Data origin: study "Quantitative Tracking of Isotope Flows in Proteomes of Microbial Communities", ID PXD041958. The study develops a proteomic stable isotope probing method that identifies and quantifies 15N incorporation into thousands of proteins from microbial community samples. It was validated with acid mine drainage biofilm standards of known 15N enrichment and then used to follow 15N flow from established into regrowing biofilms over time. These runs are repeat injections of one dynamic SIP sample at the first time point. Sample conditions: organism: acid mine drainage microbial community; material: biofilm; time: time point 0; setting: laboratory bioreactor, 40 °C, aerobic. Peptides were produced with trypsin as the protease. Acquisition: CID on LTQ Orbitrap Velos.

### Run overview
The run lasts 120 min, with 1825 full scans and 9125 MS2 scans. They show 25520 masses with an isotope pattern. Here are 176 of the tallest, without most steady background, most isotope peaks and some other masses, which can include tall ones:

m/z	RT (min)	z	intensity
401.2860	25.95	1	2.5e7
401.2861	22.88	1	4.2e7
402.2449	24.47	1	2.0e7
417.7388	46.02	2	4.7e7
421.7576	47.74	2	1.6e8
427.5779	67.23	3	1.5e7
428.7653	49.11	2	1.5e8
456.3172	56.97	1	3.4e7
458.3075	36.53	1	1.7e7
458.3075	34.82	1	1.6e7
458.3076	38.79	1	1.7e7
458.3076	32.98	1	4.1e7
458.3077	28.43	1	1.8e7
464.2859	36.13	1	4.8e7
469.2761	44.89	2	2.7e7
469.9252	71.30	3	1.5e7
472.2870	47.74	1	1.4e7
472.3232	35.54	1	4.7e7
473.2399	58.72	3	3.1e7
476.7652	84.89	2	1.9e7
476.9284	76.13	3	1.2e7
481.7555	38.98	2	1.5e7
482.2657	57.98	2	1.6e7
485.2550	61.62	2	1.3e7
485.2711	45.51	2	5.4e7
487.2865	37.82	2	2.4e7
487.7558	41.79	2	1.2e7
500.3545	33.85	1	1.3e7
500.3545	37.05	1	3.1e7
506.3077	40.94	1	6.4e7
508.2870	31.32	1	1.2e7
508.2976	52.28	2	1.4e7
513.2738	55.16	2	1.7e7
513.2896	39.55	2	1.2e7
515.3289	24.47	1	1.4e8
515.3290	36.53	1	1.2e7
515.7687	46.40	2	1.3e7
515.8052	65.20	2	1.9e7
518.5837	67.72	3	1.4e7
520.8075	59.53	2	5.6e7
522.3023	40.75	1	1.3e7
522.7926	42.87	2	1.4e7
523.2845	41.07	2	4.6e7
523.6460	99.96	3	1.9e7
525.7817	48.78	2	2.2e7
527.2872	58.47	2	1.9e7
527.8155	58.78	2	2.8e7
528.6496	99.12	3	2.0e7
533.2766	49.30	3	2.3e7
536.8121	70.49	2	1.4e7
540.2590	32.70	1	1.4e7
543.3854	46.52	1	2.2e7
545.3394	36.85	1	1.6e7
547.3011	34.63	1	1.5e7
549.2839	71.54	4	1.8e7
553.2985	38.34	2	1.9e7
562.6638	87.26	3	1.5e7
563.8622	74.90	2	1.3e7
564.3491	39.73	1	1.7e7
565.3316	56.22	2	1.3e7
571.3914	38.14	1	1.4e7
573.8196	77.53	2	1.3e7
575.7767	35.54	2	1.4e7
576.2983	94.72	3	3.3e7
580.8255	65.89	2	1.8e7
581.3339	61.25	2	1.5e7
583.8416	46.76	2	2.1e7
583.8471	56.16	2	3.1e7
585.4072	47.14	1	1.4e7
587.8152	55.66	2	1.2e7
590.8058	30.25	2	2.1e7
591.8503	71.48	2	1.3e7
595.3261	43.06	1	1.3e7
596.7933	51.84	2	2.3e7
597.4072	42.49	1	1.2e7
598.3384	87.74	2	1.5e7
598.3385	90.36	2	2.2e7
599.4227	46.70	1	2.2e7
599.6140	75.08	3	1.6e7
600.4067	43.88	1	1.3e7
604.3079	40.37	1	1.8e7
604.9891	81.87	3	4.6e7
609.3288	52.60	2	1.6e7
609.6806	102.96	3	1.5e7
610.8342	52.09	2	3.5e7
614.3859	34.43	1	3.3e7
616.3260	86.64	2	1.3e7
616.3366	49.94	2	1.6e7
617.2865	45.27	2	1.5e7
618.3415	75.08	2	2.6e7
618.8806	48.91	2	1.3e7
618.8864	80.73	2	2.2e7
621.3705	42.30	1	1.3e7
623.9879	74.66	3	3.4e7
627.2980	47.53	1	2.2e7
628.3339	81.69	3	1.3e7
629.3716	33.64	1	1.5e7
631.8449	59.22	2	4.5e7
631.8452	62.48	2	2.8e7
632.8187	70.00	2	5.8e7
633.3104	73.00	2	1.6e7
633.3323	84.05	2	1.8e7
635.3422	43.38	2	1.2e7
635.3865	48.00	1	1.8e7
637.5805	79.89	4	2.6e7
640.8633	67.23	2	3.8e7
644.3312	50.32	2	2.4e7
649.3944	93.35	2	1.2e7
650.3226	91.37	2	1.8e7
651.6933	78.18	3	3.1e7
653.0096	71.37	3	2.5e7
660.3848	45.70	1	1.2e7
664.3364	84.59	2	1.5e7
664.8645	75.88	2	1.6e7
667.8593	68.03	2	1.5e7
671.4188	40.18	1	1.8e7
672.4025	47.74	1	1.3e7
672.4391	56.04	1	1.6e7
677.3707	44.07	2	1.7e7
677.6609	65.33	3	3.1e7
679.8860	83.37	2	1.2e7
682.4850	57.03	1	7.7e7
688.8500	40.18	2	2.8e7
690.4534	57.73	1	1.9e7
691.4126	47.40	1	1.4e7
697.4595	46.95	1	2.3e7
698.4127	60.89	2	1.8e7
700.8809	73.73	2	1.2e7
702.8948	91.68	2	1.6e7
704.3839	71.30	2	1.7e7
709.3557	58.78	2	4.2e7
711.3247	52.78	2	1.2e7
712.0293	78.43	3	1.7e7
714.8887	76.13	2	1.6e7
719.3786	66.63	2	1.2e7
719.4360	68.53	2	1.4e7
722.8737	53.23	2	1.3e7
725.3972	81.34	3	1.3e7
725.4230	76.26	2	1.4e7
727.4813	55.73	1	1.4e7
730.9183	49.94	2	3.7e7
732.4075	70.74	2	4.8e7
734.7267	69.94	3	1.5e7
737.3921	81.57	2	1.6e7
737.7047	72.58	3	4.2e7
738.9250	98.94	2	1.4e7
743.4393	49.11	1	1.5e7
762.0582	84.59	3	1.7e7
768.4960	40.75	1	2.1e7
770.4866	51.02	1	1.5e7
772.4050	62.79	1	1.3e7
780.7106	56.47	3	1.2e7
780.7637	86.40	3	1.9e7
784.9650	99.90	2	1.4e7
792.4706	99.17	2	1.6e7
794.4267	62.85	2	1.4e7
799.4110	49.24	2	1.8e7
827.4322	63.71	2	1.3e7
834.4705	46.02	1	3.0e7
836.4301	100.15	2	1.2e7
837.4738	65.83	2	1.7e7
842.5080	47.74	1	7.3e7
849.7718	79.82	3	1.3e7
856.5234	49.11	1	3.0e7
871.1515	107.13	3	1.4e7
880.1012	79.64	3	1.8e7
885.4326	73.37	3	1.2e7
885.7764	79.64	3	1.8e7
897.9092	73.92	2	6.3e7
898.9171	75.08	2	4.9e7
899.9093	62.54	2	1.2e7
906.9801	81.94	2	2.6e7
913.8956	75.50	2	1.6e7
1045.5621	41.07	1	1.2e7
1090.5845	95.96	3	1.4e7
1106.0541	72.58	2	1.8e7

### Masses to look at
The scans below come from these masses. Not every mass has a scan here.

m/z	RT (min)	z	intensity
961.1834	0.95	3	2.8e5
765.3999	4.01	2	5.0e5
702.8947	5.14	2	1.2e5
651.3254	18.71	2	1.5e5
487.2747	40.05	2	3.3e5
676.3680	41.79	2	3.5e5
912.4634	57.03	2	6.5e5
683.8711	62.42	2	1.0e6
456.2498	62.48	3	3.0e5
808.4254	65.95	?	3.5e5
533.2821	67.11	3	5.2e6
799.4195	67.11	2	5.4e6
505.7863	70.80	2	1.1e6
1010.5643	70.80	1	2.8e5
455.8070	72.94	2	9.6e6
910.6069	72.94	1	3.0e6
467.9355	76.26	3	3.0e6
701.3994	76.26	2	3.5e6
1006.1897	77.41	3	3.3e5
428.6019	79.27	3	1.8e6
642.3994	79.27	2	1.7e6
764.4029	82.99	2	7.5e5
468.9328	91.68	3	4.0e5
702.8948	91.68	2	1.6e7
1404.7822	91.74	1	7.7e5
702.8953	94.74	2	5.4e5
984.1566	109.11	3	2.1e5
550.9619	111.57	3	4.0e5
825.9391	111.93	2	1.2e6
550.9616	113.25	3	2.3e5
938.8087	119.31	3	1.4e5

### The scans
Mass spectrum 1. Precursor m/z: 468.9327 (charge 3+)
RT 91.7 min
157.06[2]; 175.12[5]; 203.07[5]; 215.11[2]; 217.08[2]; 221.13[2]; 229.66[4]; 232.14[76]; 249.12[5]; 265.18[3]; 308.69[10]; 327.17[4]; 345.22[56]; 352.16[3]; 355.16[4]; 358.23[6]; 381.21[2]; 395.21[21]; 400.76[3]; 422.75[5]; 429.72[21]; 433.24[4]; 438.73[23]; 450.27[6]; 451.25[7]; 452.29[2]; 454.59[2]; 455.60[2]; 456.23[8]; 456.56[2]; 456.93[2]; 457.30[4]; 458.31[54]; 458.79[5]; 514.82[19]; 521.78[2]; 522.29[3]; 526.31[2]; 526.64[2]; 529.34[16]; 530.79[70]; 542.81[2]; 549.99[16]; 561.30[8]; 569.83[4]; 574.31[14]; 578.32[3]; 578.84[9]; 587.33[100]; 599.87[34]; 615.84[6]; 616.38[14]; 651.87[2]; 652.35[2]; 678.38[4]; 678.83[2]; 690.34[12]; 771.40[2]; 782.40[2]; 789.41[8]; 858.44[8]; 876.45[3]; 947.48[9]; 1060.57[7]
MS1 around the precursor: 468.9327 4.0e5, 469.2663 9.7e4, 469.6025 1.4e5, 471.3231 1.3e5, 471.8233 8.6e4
Ion assignments: 175.12 = y1; 215.11 = y2-NH3; 221.13 = a2; 229.66 = y4^2; 232.14 = y2; 249.12 = b2; 265.18 = y5^2; 308.69 = y6^2; 345.22 = y3; 358.23 = y7^2; 422.75 = y8^2; 433.24 = b4; 458.31 = y4; 522.29 = y11^2; 529.34 = y5; 561.30 = b6; 569.83 = y12-H2O^2; 578.84 = y12^2; 616.38 = y6; 690.34 = b7; 771.40 = b8-H2O; 789.41 = b8; 858.44 = b9-H2O; 876.45 = b9; 947.48 = b10; 1060.57 = b11
Leading candidate: FTLAGAEVSALLGR (99%)

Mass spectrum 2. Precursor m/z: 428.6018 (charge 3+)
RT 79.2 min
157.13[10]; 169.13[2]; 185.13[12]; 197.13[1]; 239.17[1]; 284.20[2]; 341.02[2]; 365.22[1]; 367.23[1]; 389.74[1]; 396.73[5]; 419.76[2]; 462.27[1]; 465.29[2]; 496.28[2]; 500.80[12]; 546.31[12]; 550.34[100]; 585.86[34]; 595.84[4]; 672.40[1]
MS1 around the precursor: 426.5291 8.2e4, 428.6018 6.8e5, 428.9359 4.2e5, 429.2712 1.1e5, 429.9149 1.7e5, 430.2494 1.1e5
Ion assignments: 157.13 = a2; 185.13 = b2; 284.20 = b3; 367.23 = y10^3; 465.29 = y8^2; 500.80 = y9^2; 550.34 = y10^2; 585.86 = y11^2
Leading candidate: LAVAAVIEELKK (90%)

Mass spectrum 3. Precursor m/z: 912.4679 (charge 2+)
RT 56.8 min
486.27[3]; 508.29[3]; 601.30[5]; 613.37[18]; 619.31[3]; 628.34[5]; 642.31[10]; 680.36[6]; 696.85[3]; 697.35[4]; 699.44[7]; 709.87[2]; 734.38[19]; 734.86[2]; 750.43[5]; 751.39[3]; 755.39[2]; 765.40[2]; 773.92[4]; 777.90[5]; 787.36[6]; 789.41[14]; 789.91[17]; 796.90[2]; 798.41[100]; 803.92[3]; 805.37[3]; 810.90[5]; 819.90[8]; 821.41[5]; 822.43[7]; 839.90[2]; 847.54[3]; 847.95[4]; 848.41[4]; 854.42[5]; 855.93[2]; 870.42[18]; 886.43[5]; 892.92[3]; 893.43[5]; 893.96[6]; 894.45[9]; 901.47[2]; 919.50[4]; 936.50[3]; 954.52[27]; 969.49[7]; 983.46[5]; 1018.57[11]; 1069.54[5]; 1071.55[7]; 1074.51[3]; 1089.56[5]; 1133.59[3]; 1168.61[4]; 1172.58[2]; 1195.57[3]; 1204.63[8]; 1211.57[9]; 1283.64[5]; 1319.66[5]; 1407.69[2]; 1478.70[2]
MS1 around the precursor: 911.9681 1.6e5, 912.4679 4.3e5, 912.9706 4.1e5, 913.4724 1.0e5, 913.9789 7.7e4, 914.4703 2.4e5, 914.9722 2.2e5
Ion assignments: 613.37 = y6; 642.31 = internal PSKDVD; 750.43 = y7; 755.39 = b7; 789.41 = y15-H2O^2; 789.91 = y15-NH3^2; 798.41 = y15^2; 810.90 = b15^2; 855.93 = y16^2; 870.42 = b8; 954.52 = y9; 1069.54 = y10; 1074.51 = b10; 1168.61 = y11; 1211.57 = b11; 1283.64 = y12; 1407.69 = b13
Leading candidate: IDPSKDVDGFHPVNVGK (99%)

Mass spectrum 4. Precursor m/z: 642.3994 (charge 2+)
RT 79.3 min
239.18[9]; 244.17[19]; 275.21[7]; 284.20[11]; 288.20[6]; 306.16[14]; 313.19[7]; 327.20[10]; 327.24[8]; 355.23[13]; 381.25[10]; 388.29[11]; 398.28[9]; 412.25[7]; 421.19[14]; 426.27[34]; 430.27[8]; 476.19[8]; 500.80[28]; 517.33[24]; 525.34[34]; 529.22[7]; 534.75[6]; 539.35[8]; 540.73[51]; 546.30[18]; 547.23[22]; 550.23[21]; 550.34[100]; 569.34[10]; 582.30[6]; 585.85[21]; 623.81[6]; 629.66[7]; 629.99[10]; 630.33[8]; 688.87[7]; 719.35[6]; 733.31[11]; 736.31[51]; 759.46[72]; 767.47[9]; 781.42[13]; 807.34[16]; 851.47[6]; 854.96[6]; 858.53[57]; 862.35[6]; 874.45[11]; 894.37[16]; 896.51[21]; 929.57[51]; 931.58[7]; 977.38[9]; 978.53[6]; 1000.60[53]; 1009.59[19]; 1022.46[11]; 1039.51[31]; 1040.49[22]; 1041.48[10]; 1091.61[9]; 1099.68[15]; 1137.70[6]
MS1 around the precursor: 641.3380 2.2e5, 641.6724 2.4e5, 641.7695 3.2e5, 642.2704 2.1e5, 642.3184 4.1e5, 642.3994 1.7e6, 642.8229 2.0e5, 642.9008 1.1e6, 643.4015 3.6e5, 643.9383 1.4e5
The same neutral mass as scan 2, at another charge and at about the same time. The peaks in common include scan 2's b3, y9^2, y10^2 and y11^2.
Ion assignments: 275.21 = y2; 284.20 = b3; 313.19 = internal AVAA; 327.24 = a4; 355.23 = b4; 388.29 = y3; 398.28 = a5; 426.27 = b5; 500.80 = y9^2; 517.33 = y4; 525.34 = b6; 550.34 = y10^2; 585.85 = y11^2; 759.46 = y6; 767.47 = b8; 858.53 = y7; 896.51 = b9; 929.57 = y8; 1000.60 = y9; 1009.59 = b10; 1099.68 = y10
Leading candidate: LAVAAVIEELKK (99%)

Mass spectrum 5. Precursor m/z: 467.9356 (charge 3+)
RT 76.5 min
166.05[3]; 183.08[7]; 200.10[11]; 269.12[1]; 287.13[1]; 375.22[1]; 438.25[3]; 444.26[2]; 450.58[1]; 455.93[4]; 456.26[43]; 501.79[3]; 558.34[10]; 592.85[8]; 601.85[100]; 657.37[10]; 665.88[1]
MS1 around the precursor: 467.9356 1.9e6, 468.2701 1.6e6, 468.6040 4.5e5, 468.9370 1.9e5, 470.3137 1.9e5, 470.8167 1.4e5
Ion assignments: 183.08 = b2-NH3; 200.10 = b2; 269.12 = b3-H2O; 287.13 = b3; 375.22 = y3; 444.26 = y12^3; 501.79 = y9^2; 558.34 = y10^2; 592.85 = y11-H2O^2; 601.85 = y11^2; 657.37 = y12-NH3^2; 665.88 = y12^2
Leading candidate: AQSLSALLKDVEK (90%)

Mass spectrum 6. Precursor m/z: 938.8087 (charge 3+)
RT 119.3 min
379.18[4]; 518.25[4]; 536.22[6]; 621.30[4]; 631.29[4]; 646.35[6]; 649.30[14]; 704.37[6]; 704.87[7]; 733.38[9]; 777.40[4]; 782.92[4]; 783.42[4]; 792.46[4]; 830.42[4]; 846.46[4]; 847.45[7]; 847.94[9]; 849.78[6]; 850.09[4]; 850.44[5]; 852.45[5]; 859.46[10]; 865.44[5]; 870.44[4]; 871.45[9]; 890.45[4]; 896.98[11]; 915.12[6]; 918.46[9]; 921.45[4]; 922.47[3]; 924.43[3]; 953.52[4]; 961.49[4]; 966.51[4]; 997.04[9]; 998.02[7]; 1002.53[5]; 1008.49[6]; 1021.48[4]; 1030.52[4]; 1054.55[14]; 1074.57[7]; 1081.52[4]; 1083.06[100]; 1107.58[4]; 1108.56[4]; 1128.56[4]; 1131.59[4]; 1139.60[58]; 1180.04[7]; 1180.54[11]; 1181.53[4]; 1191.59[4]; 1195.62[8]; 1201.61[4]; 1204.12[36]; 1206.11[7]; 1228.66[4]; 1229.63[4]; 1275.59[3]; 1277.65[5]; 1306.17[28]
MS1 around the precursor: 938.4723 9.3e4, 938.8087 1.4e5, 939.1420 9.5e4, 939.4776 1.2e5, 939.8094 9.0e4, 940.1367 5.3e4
Ion assignments: 536.22 = b5; 631.29 = b6-H2O; 649.30 = b6; 782.92 = y13^2; 783.42 = y13^2 isotope; 847.45 = y14^2; 847.94 = y14^2 isotope; 859.46 = y7; 896.98 = y15^2; 921.45 = b17^2; 953.52 = y16^2; 997.04 = y17^2; 1021.48 = b10; 1054.55 = y18^2; 1083.06 = b20^2; 1139.60 = y20^2; 1195.62 = y21-NH3^2; 1204.12 = y21^2; 1277.65 = y22^2; 1306.17 = y23^2
Leading candidate: AMGFEIGDSLVEDNLLHIPLEMLEK picked at isotope +1 (99%)

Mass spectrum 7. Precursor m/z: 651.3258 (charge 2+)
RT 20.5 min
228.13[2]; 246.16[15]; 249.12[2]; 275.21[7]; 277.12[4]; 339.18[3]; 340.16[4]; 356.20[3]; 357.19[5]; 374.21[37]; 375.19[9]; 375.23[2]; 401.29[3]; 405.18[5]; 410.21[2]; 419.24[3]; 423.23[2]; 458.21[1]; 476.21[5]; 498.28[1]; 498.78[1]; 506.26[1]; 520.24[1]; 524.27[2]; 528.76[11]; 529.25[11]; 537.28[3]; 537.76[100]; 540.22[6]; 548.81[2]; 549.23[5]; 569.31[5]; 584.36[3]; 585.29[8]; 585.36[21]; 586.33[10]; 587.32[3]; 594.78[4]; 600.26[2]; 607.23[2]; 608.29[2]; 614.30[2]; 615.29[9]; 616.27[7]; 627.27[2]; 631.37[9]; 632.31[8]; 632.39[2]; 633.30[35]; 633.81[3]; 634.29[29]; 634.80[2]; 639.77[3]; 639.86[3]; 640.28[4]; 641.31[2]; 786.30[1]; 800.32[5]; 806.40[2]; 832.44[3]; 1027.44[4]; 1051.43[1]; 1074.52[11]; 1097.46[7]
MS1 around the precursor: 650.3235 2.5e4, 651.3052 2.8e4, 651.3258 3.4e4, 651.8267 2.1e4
Ion assignments: 228.13 = b2; 275.21 = y2; 528.76 = y11-H2O^2; 529.25 = y11-NH3^2; 537.76 = y11^2; 594.78 = y12^2; 806.40 = y8; 1027.44 = b11; 1074.52 = y11
Leading candidate: LNPGNSGTGNDKK (90%)

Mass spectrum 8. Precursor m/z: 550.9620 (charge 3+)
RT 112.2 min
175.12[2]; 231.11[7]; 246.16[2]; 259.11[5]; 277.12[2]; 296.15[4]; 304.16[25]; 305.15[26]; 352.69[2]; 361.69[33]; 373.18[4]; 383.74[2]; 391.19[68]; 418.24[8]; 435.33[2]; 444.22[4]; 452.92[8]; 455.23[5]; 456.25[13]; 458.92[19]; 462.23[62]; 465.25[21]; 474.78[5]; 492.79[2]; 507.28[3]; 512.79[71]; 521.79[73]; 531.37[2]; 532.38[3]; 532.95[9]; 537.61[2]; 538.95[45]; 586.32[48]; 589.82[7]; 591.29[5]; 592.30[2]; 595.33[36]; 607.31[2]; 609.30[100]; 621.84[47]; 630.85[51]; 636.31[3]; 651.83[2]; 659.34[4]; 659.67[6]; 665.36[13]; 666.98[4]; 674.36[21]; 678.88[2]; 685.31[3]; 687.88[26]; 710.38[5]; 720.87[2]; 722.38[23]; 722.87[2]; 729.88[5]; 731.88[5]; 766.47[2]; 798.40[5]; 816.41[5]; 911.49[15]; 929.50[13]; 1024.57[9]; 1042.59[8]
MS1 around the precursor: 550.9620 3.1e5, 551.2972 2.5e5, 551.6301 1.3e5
Ion assignments: 175.12 = y1; 259.11 = b2-H2O; 277.12 = b2; 296.15 = y5-H2O^2; 304.16 = y2; 305.15 = y5^2; 352.69 = y6-H2O^2; 361.69 = y6^2; 373.18 = y3-H2O; 391.19 = y3; 418.24 = y7^2; 444.22 = y4-H2O; 455.23 = b4-H2O; 458.92 = y12^3; 462.23 = y4; 474.78 = y8^2; 589.82 = y10^2; 591.29 = y5-H2O; 609.30 = y5; 630.85 = y11-NH3^2; 678.88 = y12-H2O^2; 685.31 = b6-H2O; 687.88 = y12^2; 722.38 = y6; 798.40 = b7-H2O; 816.41 = b7; 911.49 = b8-H2O; 929.50 = b8; 1024.57 = b9-H2O; 1042.59 = b9
Leading candidate: EFPVTELLLFASER (99%)

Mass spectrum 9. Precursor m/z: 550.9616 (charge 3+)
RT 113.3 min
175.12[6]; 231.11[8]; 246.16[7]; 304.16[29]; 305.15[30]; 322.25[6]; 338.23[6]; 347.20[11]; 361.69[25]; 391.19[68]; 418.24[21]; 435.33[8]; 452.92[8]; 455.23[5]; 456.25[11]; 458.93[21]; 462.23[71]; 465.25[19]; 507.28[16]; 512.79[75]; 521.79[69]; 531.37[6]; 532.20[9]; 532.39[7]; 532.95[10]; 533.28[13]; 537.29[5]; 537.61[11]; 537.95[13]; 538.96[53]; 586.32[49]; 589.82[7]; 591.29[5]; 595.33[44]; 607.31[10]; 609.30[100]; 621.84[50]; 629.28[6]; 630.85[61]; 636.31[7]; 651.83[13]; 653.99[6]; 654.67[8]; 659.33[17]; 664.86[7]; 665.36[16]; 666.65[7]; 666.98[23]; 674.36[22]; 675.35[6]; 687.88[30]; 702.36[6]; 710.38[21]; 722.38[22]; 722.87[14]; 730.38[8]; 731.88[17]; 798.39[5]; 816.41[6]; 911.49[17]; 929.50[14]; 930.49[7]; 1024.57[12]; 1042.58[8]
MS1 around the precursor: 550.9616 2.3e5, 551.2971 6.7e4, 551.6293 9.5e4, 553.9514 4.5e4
The same precursor as scan 8. Shared peaks include scan 8's y5, y5^2, y6, y6^2, y7^2, y10^2, y12^2 and y12^3.
Ion assignments: 175.12 = y1; 304.16 = y2; 305.15 = y5^2; 361.69 = y6^2; 391.19 = y3; 418.24 = y7^2; 455.23 = b4-H2O; 458.93 = y12^3; 462.23 = y4; 589.82 = y10^2; 591.29 = y5-H2O; 609.30 = y5; 630.85 = y11-NH3^2; 687.88 = y12^2; 722.38 = y6; 798.39 = b7-H2O; 816.41 = b7; 911.49 = b8-H2O; 929.50 = b8; 1024.57 = b9-H2O; 1042.58 = b9
Leading candidate: EFPVTELLLFASER (99%)

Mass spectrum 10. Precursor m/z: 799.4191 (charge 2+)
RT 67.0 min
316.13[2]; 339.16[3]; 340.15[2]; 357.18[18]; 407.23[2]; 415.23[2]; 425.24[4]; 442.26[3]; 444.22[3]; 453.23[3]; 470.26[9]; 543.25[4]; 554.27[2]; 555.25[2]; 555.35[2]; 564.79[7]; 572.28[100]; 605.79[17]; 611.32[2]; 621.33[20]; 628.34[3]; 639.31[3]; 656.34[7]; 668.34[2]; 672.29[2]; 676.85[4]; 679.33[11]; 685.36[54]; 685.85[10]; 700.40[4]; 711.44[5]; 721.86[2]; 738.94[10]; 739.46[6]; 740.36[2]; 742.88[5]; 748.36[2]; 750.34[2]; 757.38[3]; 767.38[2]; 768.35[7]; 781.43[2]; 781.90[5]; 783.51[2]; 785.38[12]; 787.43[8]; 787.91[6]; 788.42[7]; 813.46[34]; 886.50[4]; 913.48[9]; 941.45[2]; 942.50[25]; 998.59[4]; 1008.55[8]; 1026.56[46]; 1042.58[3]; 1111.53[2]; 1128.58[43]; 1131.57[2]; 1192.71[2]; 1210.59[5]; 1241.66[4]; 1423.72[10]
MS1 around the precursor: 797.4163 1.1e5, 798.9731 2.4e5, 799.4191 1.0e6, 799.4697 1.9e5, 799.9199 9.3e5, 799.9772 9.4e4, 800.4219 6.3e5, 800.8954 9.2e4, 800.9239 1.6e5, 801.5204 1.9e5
Ion assignments: 316.13 = internal WE; 339.16 = b3-H2O; 340.15 = b3-NH3; 357.18 = b3; 407.23 = y7^2; 442.26 = a4; 444.22 = internal WEK; 453.23 = b4-NH3; 470.26 = b4; 543.25 = internal NEIW; 554.27 = y5-H2O; 555.25 = y5-NH3; 564.79 = y9^2; 572.28 = y5; 621.33 = y10^2; 628.34 = a5; 639.31 = b5-NH3; 656.34 = b5; 668.34 = y6-NH3; 676.85 = y11-H2O^2; 685.36 = y6; 685.85 = y11^2; 742.88 = y12^2; 757.38 = a6; 767.38 = b6-H2O; 768.35 = b6-NH3; 785.38 = b6; 813.46 = y7; 913.48 = b7; 942.50 = y8; 1008.55 = b8-H2O; 1026.56 = b8; 1128.58 = y9; 1241.66 = y10; 1423.72 = b12
Leading candidate: LNEIWEKLPNADR (99%)

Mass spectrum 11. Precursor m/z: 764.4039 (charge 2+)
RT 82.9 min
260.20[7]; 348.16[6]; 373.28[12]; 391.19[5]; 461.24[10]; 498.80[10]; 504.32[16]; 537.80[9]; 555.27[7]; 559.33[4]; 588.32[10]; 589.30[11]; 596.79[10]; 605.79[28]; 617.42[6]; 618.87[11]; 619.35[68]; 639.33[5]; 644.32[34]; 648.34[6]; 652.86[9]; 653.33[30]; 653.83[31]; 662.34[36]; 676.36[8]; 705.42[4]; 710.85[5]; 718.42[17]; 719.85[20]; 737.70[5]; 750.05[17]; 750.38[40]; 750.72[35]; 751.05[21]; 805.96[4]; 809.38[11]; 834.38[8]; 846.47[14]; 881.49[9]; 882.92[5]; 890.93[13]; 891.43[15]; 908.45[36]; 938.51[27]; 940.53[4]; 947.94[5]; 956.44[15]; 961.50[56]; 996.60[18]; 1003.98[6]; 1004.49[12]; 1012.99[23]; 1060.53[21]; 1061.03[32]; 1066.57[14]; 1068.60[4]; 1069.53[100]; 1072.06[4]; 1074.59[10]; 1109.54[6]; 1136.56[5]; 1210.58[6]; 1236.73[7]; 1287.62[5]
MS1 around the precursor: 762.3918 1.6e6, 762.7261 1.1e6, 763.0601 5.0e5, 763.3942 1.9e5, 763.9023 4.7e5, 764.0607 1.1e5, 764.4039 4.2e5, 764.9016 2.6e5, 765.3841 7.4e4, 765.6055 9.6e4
Ion assignments: 348.16 = b3; 461.24 = b4; 589.30 = b5; 619.35 = y5; 718.42 = y6; 809.38 = b7; 881.49 = y7; 891.43 = b8-NH3; 908.45 = b8; 938.51 = y8; 1066.57 = y9
Leading candidate: AFEIQGYVPAYIR picked at isotope +1 (99%)

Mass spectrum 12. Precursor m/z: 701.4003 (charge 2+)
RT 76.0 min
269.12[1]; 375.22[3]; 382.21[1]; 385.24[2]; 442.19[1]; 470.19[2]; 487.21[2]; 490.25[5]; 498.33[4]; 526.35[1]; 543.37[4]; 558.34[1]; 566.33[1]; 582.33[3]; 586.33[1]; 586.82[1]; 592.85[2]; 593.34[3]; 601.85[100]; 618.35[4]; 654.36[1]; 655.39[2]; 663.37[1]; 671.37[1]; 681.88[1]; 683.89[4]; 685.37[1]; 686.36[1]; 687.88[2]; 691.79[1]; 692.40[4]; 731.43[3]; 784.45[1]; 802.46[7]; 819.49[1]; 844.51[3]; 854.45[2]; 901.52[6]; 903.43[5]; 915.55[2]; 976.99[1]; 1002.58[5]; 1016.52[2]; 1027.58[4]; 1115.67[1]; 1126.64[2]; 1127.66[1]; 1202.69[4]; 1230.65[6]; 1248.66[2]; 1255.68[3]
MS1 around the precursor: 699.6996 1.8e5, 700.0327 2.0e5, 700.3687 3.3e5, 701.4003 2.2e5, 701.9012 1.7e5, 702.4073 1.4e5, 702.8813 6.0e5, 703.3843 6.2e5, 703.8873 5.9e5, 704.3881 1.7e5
The same neutral mass as scan 5, at another charge and at about the same time. The peaks in common include scan 5's y3, y10^2 and y11^2.
Ion assignments: 269.12 = b3-H2O; 375.22 = y3; 382.21 = b4-H2O; 385.24 = internal LSAL; 490.25 = y4; 558.34 = y10^2; 592.85 = y11-H2O^2; 593.34 = y11-NH3^2; 601.85 = y11^2; 618.35 = y5; 671.37 = b7; 692.40 = precursor-H2O^2; 731.43 = y6; 784.45 = b8; 844.51 = y7; 915.55 = y8; 1002.58 = y9; 1027.58 = b10; 1115.67 = y10; 1126.64 = b11; 1202.69 = y11; 1255.68 = b12
Leading candidate: AQSLSALLKDVEK (99%)

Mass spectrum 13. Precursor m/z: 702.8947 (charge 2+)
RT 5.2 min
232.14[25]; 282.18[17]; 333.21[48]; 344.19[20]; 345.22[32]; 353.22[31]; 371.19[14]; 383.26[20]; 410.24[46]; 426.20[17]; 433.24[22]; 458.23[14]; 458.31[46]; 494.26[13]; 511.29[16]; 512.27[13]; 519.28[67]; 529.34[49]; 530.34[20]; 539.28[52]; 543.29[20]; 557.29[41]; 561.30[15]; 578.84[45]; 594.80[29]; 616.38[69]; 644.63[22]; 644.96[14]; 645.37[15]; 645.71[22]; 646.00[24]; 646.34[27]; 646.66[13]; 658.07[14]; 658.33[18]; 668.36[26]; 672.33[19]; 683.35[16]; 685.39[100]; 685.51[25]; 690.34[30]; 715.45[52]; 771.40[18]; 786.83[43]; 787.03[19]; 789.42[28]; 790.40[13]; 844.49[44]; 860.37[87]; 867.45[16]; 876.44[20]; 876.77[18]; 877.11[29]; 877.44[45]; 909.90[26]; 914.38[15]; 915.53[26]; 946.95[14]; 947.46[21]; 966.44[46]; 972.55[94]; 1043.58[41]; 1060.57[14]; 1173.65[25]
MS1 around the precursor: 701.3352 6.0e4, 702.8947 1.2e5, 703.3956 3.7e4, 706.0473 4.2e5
Same neutral mass as scan 1, at another charge, but 87 min earlier. Recurring here: that scan's b9, b11, y2, y3, y4, y5, y6 and y12^2.
Ion assignments: 232.14 = y2; 344.19 = b3-H2O; 345.22 = y3; 433.24 = b4; 458.31 = y4; 529.34 = y5; 543.29 = b6-H2O; 561.30 = b6; 578.84 = y12^2; 616.38 = y6; 672.33 = b7-H2O; 690.34 = b7; 715.45 = y7; 771.40 = b8-H2O; 789.42 = b8; 844.49 = y8; 876.44 = b9; 915.53 = y9; 972.55 = y10; 1043.58 = y11; 1060.57 = b11; 1173.65 = b12
Leading candidate: FTLAGAEVSALLGR (99%)

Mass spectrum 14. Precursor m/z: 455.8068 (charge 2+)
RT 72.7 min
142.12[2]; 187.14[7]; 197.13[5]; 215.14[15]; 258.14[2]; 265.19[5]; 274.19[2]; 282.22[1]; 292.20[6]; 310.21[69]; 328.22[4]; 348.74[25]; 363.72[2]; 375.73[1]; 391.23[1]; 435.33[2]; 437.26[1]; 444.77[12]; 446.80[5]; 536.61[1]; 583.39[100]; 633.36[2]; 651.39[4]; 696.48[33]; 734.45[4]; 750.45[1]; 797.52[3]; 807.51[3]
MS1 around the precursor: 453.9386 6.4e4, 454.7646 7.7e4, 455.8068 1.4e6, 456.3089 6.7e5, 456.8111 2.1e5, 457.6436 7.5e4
Ion assignments: 187.14 = a2; 197.13 = b2-H2O; 215.14 = b2; 274.19 = y2; 292.20 = y5^2; 310.21 = b3-H2O; 328.22 = b3; 348.74 = y6^2; 446.80 = precursor-H2O^2; 583.39 = y5; 696.48 = y6; 797.52 = y7
Leading candidate: ITIPLVVR (98%)

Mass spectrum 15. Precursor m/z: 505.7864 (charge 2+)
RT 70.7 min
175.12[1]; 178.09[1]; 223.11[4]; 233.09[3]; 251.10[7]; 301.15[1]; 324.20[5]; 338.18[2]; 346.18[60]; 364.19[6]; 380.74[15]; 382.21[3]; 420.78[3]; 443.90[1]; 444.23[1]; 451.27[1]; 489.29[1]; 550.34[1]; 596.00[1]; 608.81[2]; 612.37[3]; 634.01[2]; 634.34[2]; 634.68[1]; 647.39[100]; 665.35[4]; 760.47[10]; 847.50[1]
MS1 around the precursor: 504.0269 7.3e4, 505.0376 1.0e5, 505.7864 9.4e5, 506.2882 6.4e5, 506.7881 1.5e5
Ion assignments: 175.12 = y1; 223.11 = a2; 233.09 = b2-H2O; 251.10 = b2; 324.20 = y5^2; 338.18 = y2; 346.18 = b3-H2O; 364.19 = b3; 380.74 = y6^2; 451.27 = y3; 550.34 = y4; 647.39 = y5; 760.47 = y6; 847.50 = y7
Leading candidate: YSIPVLYR (99%)

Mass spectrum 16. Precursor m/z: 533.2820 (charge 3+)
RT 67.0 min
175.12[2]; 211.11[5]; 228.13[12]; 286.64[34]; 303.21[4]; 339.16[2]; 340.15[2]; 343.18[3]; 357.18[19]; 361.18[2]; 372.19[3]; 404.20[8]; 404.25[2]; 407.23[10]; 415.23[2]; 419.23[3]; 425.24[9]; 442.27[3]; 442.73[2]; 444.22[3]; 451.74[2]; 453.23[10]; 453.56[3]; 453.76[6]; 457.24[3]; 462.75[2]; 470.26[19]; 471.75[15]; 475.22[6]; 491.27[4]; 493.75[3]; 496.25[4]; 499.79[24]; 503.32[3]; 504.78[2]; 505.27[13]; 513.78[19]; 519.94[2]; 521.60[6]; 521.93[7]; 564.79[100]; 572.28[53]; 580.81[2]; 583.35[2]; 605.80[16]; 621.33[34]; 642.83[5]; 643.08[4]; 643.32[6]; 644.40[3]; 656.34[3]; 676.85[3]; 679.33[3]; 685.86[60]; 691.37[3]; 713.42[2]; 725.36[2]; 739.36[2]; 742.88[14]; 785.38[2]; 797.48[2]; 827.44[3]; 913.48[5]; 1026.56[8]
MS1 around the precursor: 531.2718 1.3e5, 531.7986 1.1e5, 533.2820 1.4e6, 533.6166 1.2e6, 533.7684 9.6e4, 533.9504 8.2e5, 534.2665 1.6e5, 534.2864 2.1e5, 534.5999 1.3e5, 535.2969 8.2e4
Same neutral mass as scan 10, at another charge and at about the same time. Recurring here: that scan's b7, b8, y5, y7^2, y9^2, y10^2, y11^2 and y12^2.
Ion assignments: 175.12 = y1; 211.11 = b2-NH3; 228.13 = b2; 286.64 = y5^2; 339.16 = b3-H2O; 340.15 = b3-NH3; 343.18 = y6^2; 357.18 = b3; 361.18 = y3; 407.23 = y7^2; 442.27 = a4; 444.22 = internal WEK; 453.23 = b4-NH3; 457.24 = b7^2; 462.75 = y8-H2O^2; 470.26 = b4; 471.75 = y8^2; 475.22 = y4; 504.78 = b8-H2O^2; 505.27 = b8-NH3^2; 513.78 = b8^2; 564.79 = y9^2; 572.28 = y5; 621.33 = y10^2; 656.34 = b5; 676.85 = y11-H2O^2; 685.86 = y11^2; 742.88 = y12^2; 785.38 = b6; 913.48 = b7; 1026.56 = b8
Leading candidate: LNEIWEKLPNADR (99%)

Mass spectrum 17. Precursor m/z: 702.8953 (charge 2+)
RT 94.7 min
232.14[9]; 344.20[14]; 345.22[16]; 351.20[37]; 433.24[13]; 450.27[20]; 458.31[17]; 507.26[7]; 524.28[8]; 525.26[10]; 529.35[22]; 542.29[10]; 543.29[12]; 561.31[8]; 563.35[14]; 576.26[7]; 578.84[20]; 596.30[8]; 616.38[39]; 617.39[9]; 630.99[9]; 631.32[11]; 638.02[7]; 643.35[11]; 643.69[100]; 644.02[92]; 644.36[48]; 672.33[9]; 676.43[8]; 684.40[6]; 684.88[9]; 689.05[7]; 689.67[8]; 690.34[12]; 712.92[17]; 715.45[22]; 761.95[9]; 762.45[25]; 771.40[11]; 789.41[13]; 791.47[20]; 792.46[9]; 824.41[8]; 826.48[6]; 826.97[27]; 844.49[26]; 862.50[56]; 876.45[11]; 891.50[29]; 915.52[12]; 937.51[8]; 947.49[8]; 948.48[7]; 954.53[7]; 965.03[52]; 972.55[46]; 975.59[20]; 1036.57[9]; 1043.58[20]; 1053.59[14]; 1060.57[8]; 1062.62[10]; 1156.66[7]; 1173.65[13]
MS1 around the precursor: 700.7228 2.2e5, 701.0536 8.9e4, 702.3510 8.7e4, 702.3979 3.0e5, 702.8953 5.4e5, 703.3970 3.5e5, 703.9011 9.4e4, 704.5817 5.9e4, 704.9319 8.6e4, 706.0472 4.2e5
The same neutral mass as scan 1, at another charge, but 3 min later. Recurring here: scan 1's b10, b11, y2, y3, y4, y5, y6 and y12^2.
Ion assignments: 232.14 = y2; 344.20 = b3-H2O; 345.22 = y3; 433.24 = b4; 458.31 = y4; 529.35 = y5; 543.29 = b6-H2O; 561.31 = b6; 578.84 = y12^2; 616.38 = y6; 672.33 = b7-H2O; 690.34 = b7; 715.45 = y7; 771.40 = b8-H2O; 789.41 = b8; 826.48 = y8-H2O; 844.49 = y8; 876.45 = b9; 915.52 = y9; 947.49 = b10; 954.53 = y10-H2O; 972.55 = y10; 1043.58 = y11; 1060.57 = b11; 1156.66 = y12; 1173.65 = b12
Leading candidate: FTLAGAEVSALLGR (99%)

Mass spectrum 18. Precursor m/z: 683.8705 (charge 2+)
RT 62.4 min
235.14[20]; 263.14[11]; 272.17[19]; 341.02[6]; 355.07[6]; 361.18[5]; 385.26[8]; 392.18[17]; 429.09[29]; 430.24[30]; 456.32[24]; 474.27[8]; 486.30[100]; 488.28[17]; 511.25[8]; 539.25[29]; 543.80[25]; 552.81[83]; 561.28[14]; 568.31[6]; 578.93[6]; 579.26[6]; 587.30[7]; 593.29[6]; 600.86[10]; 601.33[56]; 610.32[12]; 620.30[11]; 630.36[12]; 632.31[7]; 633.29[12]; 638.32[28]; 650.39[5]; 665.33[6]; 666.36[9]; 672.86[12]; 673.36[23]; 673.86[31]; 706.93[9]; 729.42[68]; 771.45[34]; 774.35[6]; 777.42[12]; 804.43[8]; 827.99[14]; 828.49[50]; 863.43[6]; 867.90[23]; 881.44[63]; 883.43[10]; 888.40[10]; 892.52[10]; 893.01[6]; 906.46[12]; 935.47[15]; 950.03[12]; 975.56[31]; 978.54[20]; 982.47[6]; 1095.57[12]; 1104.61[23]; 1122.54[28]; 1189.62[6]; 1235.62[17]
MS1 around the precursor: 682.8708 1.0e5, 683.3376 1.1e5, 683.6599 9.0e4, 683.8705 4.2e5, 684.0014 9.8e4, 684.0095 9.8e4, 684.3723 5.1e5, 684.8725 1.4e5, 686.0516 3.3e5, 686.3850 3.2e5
Ion assignments: 235.14 = a2; 263.14 = b2; 272.17 = y2; 385.26 = y3; 392.18 = b3; 486.30 = y4; 488.28 = y8^2; 511.25 = a4; 539.25 = b4; 543.80 = y9-H2O^2; 552.81 = y9^2; 601.33 = y5; 610.32 = a5; 638.32 = b5; 729.42 = y6; 828.49 = y7; 863.43 = b7-H2O; 881.44 = b7; 975.56 = y8; 1095.57 = b9; 1104.61 = y9
Leading candidate: YVEFVKN(+0.98)TLPR (99%)

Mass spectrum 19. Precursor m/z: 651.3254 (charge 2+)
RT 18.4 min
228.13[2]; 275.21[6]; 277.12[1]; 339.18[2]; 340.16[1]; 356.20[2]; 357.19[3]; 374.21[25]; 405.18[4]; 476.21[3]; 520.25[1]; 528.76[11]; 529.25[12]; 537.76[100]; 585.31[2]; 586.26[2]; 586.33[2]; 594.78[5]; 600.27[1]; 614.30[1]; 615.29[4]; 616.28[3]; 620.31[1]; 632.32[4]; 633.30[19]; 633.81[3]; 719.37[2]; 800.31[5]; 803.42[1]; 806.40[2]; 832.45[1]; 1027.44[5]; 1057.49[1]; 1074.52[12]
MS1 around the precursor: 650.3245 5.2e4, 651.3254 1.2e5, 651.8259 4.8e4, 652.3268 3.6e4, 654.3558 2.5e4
Same precursor as scan 7, but 2 min earlier. Shared peaks include scan 7's b2, b11, y2, y8, y11, y11^2 and y12^2.
Ion assignments: 228.13 = b2; 275.21 = y2; 528.76 = y11-H2O^2; 529.25 = y11-NH3^2; 537.76 = y11^2; 594.78 = y12^2; 719.37 = y7; 806.40 = y8; 1027.44 = b11; 1057.49 = y11-NH3; 1074.52 = y11
Leading candidate: LNPGNSGTGNDKK (90%)

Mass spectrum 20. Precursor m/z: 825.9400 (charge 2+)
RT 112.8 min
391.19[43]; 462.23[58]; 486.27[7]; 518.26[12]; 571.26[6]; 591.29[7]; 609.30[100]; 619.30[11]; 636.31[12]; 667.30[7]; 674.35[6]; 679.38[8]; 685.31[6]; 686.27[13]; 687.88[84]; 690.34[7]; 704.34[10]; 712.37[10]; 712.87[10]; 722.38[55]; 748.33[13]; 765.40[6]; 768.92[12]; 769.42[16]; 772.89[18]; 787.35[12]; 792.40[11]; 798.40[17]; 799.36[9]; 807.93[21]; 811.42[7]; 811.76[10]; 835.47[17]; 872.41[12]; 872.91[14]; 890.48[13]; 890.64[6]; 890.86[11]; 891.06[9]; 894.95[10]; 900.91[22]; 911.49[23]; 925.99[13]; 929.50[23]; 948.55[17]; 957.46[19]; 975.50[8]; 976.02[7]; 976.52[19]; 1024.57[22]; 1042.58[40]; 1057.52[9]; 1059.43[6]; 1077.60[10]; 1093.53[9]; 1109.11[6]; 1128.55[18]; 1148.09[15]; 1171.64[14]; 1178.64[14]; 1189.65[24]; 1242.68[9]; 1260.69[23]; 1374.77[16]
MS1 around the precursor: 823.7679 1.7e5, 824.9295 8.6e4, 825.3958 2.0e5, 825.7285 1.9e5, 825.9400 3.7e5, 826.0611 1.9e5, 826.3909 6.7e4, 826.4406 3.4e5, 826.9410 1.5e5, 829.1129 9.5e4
The same neutral mass as scan 8, in a different charge state. Shared peaks include that scan's b8, b9, y3, y4, y5, y6 and y12^2.
Ion assignments: 391.19 = y3; 462.23 = y4; 591.29 = y5-H2O; 609.30 = y5; 687.88 = y12^2; 722.38 = y6; 798.40 = b7-H2O; 835.47 = y7; 911.49 = b8-H2O; 929.50 = b8; 948.55 = y8; 1024.57 = b9-H2O; 1042.58 = b9; 1077.60 = y9; 1171.64 = b10-H2O; 1178.64 = y10; 1189.65 = b10; 1242.68 = b11-H2O; 1260.69 = b11; 1374.77 = y12
Leading candidate: EFPVTELLLFASER (99%)

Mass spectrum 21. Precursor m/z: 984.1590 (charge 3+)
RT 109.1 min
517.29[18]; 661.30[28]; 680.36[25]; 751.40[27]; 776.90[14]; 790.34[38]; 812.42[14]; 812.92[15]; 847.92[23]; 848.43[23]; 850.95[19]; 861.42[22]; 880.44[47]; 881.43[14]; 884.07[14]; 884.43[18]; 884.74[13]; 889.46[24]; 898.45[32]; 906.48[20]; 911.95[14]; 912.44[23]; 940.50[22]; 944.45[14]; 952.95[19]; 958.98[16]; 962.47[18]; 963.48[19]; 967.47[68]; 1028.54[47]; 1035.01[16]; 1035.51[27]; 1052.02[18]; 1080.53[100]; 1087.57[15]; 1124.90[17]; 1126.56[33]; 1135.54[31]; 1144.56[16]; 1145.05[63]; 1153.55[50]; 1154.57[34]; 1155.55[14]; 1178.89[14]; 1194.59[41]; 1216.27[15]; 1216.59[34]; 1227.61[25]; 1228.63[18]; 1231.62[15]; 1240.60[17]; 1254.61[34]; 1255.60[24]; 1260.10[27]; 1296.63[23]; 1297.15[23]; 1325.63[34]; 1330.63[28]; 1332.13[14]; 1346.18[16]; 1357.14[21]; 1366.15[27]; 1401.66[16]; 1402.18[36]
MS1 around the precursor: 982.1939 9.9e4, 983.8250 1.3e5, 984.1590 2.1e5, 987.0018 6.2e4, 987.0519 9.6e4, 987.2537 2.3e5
Ion assignments: -
Leading candidate: no peptide assigned

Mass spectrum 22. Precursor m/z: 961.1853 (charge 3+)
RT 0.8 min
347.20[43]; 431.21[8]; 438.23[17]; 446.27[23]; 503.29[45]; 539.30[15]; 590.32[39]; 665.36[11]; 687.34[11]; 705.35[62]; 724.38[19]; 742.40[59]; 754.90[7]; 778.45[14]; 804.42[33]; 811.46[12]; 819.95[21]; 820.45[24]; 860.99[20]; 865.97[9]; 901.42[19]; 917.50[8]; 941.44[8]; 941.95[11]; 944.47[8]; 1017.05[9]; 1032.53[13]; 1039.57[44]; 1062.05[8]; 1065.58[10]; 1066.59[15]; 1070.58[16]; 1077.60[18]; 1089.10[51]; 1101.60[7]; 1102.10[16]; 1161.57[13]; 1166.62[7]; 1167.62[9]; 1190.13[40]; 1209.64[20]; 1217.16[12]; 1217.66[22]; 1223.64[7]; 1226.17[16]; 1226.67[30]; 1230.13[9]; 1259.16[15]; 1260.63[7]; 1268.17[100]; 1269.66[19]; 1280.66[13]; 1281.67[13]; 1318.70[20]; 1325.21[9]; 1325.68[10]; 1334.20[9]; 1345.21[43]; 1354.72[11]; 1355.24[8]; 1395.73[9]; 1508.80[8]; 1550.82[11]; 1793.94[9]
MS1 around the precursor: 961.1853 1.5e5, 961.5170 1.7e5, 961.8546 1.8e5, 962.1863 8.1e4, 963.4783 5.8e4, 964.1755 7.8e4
Ion assignments: 347.20 = y3; 431.21 = b4; 446.27 = y4; 503.29 = y5; 590.32 = y6; 687.34 = y7-H2O; 705.35 = y7; 724.38 = b7-H2O; 742.40 = b7; 804.42 = y8; 917.50 = y9; 1032.53 = y10; 1039.57 = b10; 1062.05 = y21-NH3^2; 1070.58 = y21^2; 1161.57 = y11; 1167.62 = b12; 1217.16 = y24-H2O^2; 1217.66 = y24-NH3^2; 1226.17 = y24^2; 1226.67 = y24^2 isotope; 1260.63 = y12; 1325.21 = y26-H2O^2; 1325.68 = y26-NH3^2; 1334.20 = y26^2; 1395.73 = b14
Leading candidate: TISEPTLPLSGADILLVEDIVDSGVTAR (99%)

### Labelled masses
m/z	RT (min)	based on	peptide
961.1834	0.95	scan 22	TISEPTLPLSGADILLVEDIVDSGVTAR
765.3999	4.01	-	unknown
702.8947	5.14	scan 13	FTLAGAEVSALLGR
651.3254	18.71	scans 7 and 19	LNPGNSGTGNDKK
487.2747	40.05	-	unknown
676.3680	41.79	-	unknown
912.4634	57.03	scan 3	IDPSKDVDGFHPVNVGK
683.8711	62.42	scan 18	YVEFVKN(+0.98)TLPR
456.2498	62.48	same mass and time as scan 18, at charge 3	YVEFVKN(+0.98)TLPR
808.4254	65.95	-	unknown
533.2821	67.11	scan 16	LNEIWEKLPNADR
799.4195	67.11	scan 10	LNEIWEKLPNADR
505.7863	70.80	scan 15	YSIPVLYR
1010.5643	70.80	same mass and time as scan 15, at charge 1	YSIPVLYR
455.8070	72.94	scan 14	ITIPLVVR
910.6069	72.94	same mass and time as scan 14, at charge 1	ITIPLVVR
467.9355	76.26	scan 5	AQSLSALLKDVEK
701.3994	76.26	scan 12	AQSLSALLKDVEK
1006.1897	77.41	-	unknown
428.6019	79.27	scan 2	LAVAAVIEELKK
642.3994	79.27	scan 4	LAVAAVIEELKK
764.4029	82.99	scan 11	AFEIQGYVPAYIR picked at isotope +1
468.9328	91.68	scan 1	FTLAGAEVSALLGR
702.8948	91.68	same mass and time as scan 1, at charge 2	FTLAGAEVSALLGR
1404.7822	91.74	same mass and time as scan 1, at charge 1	FTLAGAEVSALLGR
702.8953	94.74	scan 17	FTLAGAEVSALLGR
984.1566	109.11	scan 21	unknown
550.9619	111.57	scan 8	EFPVTELLLFASER
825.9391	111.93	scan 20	EFPVTELLLFASER
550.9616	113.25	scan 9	EFPVTELLLFASER
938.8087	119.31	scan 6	AMGFEIGDSLVEDNLLHIPLEMLEK picked at isotope +1